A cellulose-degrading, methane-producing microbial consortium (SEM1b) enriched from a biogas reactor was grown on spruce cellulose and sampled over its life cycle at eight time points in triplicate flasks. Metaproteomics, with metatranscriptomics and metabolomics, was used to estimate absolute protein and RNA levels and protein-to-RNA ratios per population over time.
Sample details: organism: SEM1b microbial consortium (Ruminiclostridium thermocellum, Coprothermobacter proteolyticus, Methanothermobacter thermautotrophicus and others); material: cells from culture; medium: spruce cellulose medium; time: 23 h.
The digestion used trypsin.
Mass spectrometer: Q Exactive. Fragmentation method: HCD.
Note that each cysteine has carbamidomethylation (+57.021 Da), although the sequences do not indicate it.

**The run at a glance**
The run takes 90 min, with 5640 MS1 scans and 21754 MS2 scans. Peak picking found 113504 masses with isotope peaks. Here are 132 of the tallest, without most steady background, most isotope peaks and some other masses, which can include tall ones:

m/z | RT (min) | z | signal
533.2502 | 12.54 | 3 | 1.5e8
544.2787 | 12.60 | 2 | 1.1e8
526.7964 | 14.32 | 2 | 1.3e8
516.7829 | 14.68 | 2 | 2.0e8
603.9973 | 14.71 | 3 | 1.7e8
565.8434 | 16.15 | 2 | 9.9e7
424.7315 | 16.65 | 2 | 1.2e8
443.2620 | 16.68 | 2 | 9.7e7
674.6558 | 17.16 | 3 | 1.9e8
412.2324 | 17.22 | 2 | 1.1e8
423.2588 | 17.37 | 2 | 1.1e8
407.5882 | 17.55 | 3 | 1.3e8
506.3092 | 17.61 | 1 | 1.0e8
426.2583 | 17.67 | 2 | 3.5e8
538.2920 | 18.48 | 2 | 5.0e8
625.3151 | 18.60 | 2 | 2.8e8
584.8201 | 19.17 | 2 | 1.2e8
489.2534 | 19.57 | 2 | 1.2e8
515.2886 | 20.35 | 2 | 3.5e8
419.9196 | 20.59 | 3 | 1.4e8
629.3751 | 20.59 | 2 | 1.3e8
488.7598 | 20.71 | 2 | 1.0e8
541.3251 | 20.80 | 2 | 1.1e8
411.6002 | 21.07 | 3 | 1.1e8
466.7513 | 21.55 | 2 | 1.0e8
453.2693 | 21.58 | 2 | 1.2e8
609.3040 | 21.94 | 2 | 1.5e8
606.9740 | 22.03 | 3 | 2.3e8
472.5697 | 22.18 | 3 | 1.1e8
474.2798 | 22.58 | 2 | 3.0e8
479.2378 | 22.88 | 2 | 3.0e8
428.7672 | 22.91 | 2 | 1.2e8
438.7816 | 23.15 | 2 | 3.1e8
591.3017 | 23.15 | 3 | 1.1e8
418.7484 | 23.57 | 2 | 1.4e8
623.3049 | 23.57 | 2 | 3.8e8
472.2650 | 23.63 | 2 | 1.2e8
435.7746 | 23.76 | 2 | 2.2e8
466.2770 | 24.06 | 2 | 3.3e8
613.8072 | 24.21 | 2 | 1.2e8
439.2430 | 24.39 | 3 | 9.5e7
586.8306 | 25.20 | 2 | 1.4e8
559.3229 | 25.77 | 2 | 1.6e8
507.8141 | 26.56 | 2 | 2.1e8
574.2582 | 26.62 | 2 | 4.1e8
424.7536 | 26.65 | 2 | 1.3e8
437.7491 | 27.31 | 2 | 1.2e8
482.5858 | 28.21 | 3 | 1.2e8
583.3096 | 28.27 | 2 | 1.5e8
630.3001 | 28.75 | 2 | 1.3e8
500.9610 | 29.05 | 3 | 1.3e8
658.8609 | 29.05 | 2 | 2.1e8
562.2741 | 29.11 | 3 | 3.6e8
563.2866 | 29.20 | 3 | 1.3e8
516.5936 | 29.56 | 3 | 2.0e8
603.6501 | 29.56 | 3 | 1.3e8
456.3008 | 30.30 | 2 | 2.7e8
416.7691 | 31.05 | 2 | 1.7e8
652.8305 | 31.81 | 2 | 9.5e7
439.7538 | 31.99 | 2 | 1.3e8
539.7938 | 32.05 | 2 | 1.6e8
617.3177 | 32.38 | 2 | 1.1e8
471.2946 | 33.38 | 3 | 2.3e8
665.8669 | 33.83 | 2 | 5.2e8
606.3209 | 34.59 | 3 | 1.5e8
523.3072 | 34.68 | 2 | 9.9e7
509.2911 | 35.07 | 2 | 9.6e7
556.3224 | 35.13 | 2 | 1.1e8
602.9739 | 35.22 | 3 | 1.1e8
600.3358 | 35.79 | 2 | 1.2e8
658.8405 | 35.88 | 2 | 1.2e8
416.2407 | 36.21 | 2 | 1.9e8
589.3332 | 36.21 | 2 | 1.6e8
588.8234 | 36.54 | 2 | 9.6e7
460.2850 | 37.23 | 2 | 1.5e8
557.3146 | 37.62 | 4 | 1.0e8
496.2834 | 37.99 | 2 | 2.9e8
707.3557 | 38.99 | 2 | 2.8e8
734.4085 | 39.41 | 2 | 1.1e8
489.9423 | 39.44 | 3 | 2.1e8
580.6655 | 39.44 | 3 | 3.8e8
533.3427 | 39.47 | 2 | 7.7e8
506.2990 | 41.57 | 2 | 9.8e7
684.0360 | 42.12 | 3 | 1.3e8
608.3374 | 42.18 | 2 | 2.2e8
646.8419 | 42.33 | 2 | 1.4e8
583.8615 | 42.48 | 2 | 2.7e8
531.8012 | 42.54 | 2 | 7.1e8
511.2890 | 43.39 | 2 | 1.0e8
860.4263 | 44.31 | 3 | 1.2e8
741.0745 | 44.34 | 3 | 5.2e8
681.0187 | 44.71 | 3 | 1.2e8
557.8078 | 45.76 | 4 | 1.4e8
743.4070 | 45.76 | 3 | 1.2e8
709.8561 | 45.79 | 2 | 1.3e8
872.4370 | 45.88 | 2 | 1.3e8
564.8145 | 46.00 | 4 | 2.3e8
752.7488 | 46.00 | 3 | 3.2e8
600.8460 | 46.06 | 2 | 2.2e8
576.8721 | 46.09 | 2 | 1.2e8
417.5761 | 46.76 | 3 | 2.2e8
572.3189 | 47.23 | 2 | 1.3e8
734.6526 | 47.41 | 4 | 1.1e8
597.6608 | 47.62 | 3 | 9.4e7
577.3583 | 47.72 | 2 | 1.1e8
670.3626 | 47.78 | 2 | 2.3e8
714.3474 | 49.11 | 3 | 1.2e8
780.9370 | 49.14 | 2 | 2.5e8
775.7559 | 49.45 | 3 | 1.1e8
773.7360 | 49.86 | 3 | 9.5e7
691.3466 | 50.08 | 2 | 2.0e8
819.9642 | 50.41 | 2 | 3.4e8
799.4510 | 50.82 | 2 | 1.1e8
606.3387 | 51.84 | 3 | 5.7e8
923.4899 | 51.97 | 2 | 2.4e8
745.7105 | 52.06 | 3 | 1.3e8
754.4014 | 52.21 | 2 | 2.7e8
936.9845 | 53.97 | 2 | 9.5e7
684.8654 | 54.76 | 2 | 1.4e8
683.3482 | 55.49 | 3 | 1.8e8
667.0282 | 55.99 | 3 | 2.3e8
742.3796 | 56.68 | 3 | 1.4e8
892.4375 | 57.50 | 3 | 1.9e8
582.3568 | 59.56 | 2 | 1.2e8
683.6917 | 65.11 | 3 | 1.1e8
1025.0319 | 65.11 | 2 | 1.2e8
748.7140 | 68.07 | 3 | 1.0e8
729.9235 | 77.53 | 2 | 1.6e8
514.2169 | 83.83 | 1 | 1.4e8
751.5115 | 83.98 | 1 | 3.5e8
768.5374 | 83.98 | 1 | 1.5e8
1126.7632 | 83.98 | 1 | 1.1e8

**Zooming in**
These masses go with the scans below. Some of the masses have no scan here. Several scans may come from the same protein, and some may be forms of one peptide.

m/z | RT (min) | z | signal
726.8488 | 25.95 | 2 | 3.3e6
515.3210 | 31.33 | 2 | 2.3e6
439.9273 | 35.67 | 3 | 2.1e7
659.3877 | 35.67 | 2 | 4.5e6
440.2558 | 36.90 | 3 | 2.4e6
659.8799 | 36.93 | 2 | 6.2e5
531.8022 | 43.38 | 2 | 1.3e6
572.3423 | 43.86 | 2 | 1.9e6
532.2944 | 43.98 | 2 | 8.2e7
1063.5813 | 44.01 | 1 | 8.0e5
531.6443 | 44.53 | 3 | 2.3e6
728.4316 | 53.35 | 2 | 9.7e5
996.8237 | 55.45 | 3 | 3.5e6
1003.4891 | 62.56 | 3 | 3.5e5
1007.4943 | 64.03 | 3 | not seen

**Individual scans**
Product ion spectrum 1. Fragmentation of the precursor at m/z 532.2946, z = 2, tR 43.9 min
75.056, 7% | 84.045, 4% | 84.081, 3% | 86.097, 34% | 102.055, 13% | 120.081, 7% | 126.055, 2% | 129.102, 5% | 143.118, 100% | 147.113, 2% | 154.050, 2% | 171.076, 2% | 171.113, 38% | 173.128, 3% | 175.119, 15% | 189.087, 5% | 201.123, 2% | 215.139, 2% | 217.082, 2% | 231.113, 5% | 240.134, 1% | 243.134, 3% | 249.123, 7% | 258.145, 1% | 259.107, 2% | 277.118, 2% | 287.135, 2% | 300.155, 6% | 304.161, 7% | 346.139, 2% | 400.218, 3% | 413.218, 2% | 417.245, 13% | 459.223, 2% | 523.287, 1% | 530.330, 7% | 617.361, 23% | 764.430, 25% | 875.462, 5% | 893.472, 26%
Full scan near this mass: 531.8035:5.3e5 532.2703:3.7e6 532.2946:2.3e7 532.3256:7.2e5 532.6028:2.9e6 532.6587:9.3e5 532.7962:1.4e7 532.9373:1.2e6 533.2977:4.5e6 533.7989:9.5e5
Identified fragments:
- y1 +R, 175.119
- y2 +Q[Deamidated], 304.161
- y3 +L, 417.245
- y4 +L, 530.330
- y5 +S, 617.361
- y6 +F, 764.430
- y7 +E, 893.472
- b2 +GI, 171.113
- b3 +E, 300.155
- y2-17, 287.135
- y3-17, 400.218
- y7-18, 875.462
- a2, 143.118
- parent-18^2, 523.287
- SL-28 internal, 173.128
- SL internal, 201.123
- IE-28 internal, 215.139
- IE internal, 243.134
- EF-28 internal, 249.123
- EF-18 internal, 259.107
- EF internal, 277.118
- imm E-18, 84.045
- imm L/I, 86.097
- imm E, 102.055
- imm F, 120.081
Top candidate: GIEFSLLQ[Deamidated]R [secure]
From: Pyrophosphate--fructose 6-phosphate 1-phosphotransferase (pfp, A3DCA6, Acetivibrio thermocellus)

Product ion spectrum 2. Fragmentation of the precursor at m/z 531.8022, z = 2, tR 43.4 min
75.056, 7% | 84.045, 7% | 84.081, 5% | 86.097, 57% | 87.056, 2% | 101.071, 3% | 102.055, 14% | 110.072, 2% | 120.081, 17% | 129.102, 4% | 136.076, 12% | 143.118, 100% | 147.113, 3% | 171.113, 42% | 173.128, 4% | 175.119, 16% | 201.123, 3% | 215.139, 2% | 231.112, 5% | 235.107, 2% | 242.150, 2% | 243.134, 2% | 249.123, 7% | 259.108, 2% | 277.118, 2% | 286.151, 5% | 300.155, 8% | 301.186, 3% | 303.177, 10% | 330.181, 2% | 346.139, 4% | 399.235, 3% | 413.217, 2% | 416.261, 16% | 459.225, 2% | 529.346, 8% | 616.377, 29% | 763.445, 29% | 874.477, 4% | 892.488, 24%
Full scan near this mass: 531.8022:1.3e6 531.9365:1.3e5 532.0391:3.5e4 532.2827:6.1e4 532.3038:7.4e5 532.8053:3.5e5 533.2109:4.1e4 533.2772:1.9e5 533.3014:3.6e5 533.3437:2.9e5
Against scan 1, the neutral mass is about 0.98 Da lighter. Shared peaks include scan 1's b2, b3 and y1. Shifted by that mass: scan 1's y2 to 303.177, y3 to 416.261, y4 to 529.346, y5 to 616.377, y6 to 763.445.
Identified fragments:
- y1 +R, 175.119
- y2 +Q, 303.177
- y3 +L, 416.261
- y4 +L, 529.346
- y5 +S, 616.377
- y6 +F, 763.445
- y7 +E, 892.488
- b2 +GI, 171.113
- b3 +E, 300.155
- y2-17, 286.151
- y3-17, 399.235
- y7-18, 874.477
- a2, 143.118
- SL-28 internal, 173.128
- SL internal, 201.123
- IE-28 internal, 215.139
- FS internal, 235.107
- LQ internal, 242.150
- IE internal, 243.134
- EF-28 internal, 249.123
- EF-18 internal, 259.108
- EF internal, 277.118
- imm E-18, 84.045
- imm L/I, 86.097
- imm Q, 101.071
- imm E, 102.055
- imm F, 120.081
Top candidate: GIEFSLLQR [secure]
From: Pyrophosphate--fructose 6-phosphate 1-phosphotransferase (pfp, A3DCA6, Acetivibrio thermocellus)

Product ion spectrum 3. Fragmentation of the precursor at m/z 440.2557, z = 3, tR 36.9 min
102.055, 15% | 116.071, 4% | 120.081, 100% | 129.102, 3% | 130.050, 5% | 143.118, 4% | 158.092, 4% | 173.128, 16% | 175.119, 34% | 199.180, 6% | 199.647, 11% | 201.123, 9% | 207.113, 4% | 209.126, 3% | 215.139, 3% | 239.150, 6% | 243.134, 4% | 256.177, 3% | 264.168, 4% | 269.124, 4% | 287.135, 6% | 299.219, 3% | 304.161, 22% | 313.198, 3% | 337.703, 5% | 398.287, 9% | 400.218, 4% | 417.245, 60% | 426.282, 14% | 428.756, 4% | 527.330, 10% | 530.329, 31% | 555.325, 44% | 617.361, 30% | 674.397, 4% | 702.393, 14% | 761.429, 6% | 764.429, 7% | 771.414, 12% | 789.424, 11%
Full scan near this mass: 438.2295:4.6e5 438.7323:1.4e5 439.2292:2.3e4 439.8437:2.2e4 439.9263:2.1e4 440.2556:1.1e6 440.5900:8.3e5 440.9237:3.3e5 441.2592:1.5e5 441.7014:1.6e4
Compared with scan 1, the neutral mass is about 255.17 Da heavier. The peaks in common include scan 1's y1, y2, y3, y4, y5 and y6. Moved by the same mass: that scan's b2 to 426.282 (b4 here), b3 to 555.325 (b5 here).
Identified fragments:
- y1 +R, 175.119
- y2 +Q[Deamidated], 304.161
- y3 +L, 417.245
- y3^2, 209.126
- y4 +L, 530.329
- y5 +S, 617.361
- y6 +F, 764.429
- b2 +VR, 256.177
- b3 +G, 313.198
- b4 +I, 426.282
- b5 +E, 555.325
- b6 +F, 702.393
- b7 +S, 789.424
- y1-17, 158.092
- y2-17, 287.135
- y3-17, 400.218
- b2-17, 239.150
- b2-17^2, 120.081
- b7-18, 771.414
- a4, 398.287
- a5, 527.330
- a6, 674.397
- a7, 761.429
- SL-28 internal, 173.128
- SL internal, 201.123
- IE-28 internal, 215.139
- IE internal, 243.134
- imm E, 102.055
Top candidate: VRGIEFSLLQ[Deamidated]R [secure]
From: Pyrophosphate--fructose 6-phosphate 1-phosphotransferase (pfp, A3DCA6, Acetivibrio thermocellus)

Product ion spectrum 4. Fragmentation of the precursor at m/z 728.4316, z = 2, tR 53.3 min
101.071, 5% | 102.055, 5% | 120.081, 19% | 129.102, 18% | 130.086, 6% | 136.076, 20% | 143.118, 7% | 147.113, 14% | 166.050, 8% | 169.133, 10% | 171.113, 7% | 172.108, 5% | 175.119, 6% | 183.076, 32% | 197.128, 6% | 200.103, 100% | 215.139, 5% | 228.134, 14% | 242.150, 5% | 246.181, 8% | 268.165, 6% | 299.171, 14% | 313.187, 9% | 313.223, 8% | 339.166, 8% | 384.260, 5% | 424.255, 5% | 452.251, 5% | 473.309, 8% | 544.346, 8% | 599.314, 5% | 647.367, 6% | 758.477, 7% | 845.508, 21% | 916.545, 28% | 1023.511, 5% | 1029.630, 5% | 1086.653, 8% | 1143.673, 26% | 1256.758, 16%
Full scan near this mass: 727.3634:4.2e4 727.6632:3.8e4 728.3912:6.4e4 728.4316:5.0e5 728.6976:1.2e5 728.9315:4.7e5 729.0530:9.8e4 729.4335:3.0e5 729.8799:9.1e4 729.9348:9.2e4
Identified fragments:
- y1 +K, 147.113
- y2 +V, 246.181
- y4 +NI, 473.309
- y5 +A, 544.346
- y7 +TL, 758.477
- y8 +S, 845.508
- y9 +A, 916.545
- y10 +L, 1029.630
- y11 +G, 1086.653
- y12 +G, 1143.673
- y13 +L, 1256.758
- b2 +AQ, 200.103
- b3 +L, 313.187
- y1-18, 129.102
- y1-17, 130.086
- b2-17, 183.076
- a2, 172.108
- LG-28 internal, 143.118
- LG internal, 171.113
- TL-18 internal, 197.128
- TL internal, 215.139
- NI internal, 228.134
- QL internal, 242.150
- QLG internal, 299.171
- imm Q, 101.071
Top candidate: AQLGGLASTLANIVK [secure]
From: Pyrophosphate--fructose 6-phosphate 1-phosphotransferase (pfp, A3DCA6, Acetivibrio thermocellus)

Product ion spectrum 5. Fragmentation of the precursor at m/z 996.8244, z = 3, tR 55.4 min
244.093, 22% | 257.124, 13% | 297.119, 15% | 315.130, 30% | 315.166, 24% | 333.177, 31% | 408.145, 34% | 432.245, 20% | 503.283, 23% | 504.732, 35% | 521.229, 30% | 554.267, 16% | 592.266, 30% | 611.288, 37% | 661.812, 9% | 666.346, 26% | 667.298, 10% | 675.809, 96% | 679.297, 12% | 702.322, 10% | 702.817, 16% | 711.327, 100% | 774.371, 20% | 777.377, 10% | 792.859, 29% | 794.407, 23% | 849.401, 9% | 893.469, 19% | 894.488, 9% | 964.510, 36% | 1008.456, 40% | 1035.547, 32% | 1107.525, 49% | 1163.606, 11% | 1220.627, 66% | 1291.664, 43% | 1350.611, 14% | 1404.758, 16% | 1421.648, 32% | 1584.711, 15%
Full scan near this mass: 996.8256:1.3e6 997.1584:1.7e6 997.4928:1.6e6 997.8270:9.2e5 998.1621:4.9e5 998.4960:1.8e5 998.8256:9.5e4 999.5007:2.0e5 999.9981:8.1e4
Identified fragments: none made
Top candidate: unassigned

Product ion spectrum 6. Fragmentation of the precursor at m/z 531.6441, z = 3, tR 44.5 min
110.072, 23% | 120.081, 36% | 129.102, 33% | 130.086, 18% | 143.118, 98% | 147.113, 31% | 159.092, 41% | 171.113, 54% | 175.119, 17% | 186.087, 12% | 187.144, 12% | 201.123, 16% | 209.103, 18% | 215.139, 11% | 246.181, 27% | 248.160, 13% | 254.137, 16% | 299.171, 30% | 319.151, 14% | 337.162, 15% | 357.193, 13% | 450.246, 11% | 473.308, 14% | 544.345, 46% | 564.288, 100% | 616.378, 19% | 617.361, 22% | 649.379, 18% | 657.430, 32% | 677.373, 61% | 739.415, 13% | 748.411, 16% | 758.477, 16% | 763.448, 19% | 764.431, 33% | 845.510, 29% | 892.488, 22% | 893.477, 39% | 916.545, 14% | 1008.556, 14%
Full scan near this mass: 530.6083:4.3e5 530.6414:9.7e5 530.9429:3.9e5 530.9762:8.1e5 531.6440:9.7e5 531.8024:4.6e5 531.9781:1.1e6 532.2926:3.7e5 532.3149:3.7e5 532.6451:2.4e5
Compared with scan 4, the neutral mass is about 137.06 Da heavier. Recurring here: scan 4's y1, y2, y4, y5, y7, y8 and y9. Moved by the same mass: that scan's b2 to 337.162 (b3 here), b3 to 450.246 (b4 here).
Identified fragments:
- y1 +K, 147.113
- y2 +V, 246.181
- y4 +NI, 473.308
- y5 +A, 544.345
- y6 +L, 657.430
- y7 +T, 758.477
- y8 +S, 845.510
- y9 +A, 916.545
- b2 +HA, 209.103
- b3 +Q, 337.162
- b4 +L, 450.246
- b5^2 +G, 254.137
- b6 +G, 564.288
- b7 +L, 677.373
- b8 +A, 748.411
- y1-18, 129.102
- y1-17, 130.086
- b3-18, 319.151
- a7, 649.379
- LG-28 internal, 143.118
- LG internal, 171.113
- AN internal, 186.087
- TL-28 internal, 187.144
- TL internal, 215.139
- QLG internal, 299.171
- imm H, 110.072
Top candidate: HAQLGGLASTLANIVK [secure]
From: Pyrophosphate--fructose 6-phosphate 1-phosphotransferase (pfp, A3DCA6, Acetivibrio thermocellus)

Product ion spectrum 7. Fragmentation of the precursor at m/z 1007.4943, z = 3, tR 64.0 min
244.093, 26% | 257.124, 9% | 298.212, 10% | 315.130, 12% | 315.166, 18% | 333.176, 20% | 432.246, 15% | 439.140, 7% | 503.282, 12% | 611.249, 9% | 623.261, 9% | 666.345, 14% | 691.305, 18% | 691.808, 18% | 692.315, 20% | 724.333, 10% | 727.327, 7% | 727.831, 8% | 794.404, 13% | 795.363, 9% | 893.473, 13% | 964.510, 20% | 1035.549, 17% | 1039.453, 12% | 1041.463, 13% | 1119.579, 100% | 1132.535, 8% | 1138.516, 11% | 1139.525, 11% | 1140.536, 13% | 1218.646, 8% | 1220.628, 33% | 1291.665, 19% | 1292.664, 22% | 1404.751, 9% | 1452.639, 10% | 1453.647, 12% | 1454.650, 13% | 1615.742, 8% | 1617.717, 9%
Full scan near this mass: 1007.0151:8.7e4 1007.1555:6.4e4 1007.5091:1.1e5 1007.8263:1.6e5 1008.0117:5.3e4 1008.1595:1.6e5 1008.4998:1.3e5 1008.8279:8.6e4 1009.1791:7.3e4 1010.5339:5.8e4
Identified fragments: none made
Top candidate: not identified

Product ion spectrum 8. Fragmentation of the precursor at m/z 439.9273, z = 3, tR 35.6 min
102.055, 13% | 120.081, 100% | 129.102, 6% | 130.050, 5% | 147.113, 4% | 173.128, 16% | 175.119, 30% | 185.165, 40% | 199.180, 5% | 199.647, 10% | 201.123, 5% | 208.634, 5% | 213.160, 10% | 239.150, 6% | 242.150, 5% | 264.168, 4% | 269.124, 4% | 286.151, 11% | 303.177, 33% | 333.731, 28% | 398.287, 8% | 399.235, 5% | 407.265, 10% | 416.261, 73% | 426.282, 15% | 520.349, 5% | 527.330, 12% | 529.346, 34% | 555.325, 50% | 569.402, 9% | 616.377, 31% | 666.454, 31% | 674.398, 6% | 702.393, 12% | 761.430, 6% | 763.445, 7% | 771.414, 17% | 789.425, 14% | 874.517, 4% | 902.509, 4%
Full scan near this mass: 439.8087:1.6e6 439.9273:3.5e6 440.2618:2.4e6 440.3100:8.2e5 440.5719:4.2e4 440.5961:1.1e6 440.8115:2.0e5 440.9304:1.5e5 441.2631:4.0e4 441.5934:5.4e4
Compared with scan 3, this peptide measures about 0.99 Da lighter. Recurring here: that scan's b4, b5, b6, b7 and y1. Moved by the same mass, divided by the ion's charge: that scan's y2 to 303.177, y3 to 416.261, y3^2 to 208.634, y4 to 529.346, y5 to 616.377.
Identified fragments:
- y1 +R, 175.119
- y2 +Q, 303.177
- y3 +L, 416.261
- y3^2, 208.634
- y4 +L, 529.346
- y5 +S, 616.377
- y6 +F, 763.445
- b4, 426.282
- b5 +E, 555.325
- b6 +F, 702.393
- b7 +S, 789.425
- b8 +L, 902.509
- y2-17, 286.151
- y3-17, 399.235
- b2-17, 239.150
- b2-17^2, 120.081
- b7-18, 771.414
- a4, 398.287
- a5, 527.330
- a6, 674.398
- a7, 761.430
- a8, 874.517
- SL-28 internal, 173.128
- SL internal, 201.123
- LQ internal, 242.150
- imm E, 102.055
Top candidate: VRGIEFSLLQR [secure]
From: Pyrophosphate--fructose 6-phosphate 1-phosphotransferase (pfp, A3DCA6, Acetivibrio thermocellus)

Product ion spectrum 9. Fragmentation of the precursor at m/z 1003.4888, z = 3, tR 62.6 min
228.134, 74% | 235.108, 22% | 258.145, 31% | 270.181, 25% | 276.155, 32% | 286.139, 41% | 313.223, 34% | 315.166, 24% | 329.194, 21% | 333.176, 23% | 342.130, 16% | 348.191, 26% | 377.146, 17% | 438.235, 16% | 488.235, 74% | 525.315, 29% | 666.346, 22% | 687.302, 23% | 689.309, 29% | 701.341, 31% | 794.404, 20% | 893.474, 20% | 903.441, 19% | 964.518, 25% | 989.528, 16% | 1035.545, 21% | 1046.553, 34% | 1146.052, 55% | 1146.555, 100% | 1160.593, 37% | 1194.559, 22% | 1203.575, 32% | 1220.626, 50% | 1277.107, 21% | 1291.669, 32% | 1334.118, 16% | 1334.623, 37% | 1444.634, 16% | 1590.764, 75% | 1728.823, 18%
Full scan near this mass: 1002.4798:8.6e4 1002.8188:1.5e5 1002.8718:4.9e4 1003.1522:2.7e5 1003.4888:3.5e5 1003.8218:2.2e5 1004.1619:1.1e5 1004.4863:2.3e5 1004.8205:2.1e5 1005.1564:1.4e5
Identified fragments:
- y3 +EGK, 333.176
- y6 +YAV, 666.346
- y7 +Q, 794.404
- y8 +V, 893.474
- y9 +A, 964.518
- y10 +A, 1035.545
- y12 +GQ, 1220.626
- y13 +A, 1291.669
- y3-18, 315.166
- y8-18^2, 438.235
Top candidate: CAAHVASLTDVN[Deamidated]EAYLAGQAAVQYAVEGK via the M+1 peak [probable]; else CAAHVASLTDVNEAYLAGQAAVQYAVEGK via the M+2 peak [outside chance]
The 1 Da shift has two readings: isotope or deamidation.
From: Pyrophosphate--fructose 6-phosphate 1-phosphotransferase (pfp, A3DCA6, Acetivibrio thermocellus)

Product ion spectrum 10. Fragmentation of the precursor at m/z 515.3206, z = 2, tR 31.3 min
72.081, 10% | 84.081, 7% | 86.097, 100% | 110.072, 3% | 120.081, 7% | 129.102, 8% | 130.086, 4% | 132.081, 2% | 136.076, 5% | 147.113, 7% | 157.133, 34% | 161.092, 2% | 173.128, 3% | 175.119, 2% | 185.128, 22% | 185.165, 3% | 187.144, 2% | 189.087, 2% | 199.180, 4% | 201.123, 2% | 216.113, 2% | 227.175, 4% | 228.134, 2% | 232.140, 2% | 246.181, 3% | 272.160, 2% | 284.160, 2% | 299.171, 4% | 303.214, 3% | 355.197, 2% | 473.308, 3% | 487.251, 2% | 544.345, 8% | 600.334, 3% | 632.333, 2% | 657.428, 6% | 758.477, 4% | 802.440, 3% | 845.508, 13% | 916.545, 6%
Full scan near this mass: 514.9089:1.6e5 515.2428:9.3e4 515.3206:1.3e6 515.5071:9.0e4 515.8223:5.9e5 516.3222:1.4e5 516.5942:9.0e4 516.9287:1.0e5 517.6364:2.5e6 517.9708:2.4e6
Compared with scan 4, the neutral mass is about 426.22 Da lighter. Recurring here: scan 4's y1, y2, y4, y5, y7, y8 and y9.
Identified fragments:
- y1 +K, 147.113
- y2 +V, 246.181
- y4 +NI, 473.308
- y5 +A, 544.345
- y6 +L, 657.428
- y7 +T, 758.477
- y8 +S, 845.508
- y9 +A, 916.545
- b2 +LA, 185.128
- b3 +S, 272.160
- y1-18, 129.102
- y1-17, 130.086
- b4-18, 355.197
- a2, 157.133
- ST-28 internal, 161.092
- ST internal, 189.087
- NI internal, 228.134
- LAN internal, 299.171
- imm V, 72.081
- imm K-17, 84.081
- imm L/I, 86.097
Top candidate: LASTLANIVK [secure]
From: Pyrophosphate--fructose 6-phosphate 1-phosphotransferase (pfp, A3DCA6, Acetivibrio thermocellus)

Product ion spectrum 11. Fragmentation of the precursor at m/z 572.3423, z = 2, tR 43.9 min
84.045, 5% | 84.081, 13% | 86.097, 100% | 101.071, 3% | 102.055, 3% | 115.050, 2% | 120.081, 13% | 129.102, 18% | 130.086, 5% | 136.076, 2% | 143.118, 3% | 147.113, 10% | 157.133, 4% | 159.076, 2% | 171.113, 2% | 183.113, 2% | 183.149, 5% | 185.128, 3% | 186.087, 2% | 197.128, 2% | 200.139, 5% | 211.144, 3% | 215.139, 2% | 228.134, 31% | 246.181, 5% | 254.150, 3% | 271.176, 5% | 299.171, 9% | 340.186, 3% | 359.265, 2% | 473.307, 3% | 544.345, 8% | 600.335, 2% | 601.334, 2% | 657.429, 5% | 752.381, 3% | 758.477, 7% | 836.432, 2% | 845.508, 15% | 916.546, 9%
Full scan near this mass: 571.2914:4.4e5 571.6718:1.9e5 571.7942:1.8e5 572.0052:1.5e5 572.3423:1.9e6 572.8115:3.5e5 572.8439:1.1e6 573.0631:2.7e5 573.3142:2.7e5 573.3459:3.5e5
Relative to scan 10, this peptide measures about 114.04 Da heavier. Recurring here: that scan's y1, y2, y4, y5, y6, y7, y8 and y9. Moved by the same mass: scan 10's b2 to 299.171 (b4 here).
Identified fragments:
- y1 +K, 147.113
- y2 +V, 246.181
- y3 +I, 359.265
- y4 +N, 473.307
- y5 +A, 544.345
- y6 +L, 657.429
- y7 +T, 758.477
- y8 +S, 845.508
- y9 +A, 916.546
- b2 +GG, 115.050
- b3 +L, 228.134
- b4 +A, 299.171
- b7 +STL, 600.335
- y1-18, 129.102
- y1-17, 130.086
- a3, 200.139
- a4, 271.176
- GL-28 internal, 143.118
- LA-28 internal, 157.133
- AS internal, 159.076
- GL internal, 171.113
- LA internal, 185.128
- AN internal, 186.087
- TL-18 internal, 197.128
- TL internal, 215.139
- imm K-17, 84.081
- imm L/I, 86.097
Top candidate: GGLASTLANIVK [secure]
From: Pyrophosphate--fructose 6-phosphate 1-phosphotransferase (pfp, A3DCA6, Acetivibrio thermocellus)

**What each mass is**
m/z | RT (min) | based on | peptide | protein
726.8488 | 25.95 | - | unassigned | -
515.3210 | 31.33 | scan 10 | LASTLANIVK | pfp
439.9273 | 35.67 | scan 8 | VRGIEFSLLQR | pfp
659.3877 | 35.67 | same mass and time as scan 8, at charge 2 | VRGIEFSLLQR | pfp
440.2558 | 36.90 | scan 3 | VRGIEFSLLQ[Deamidated]R | pfp
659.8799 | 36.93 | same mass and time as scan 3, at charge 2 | VRGIEFSLLQ[Deamidated]R | pfp
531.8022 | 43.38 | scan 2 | GIEFSLLQR | pfp
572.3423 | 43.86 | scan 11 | GGLASTLANIVK | pfp
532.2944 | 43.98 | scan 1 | GIEFSLLQ[Deamidated]R | pfp
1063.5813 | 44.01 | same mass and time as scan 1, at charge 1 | GIEFSLLQ[Deamidated]R | pfp
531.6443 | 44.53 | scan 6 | HAQLGGLASTLANIVK | pfp
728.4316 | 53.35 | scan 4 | AQLGGLASTLANIVK | pfp
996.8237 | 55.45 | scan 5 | unassigned | -
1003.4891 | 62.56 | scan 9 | CAAHVASLTDVN[Deamidated]EAYLAGQAAVQYAVEGK via the M+1 peak | pfp
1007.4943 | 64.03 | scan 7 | unassigned | -

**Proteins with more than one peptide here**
- Scans 1, 2, 3, 4, 6, 8, 9, 10 and 11: 7 peptides of Pyrophosphate--fructose 6-phosphate 1-phosphotransferase (pfp, A3DCA6, Acetivibrio thermocellus). These scans cover residues 271-286 and 293-332 of its 415 residues.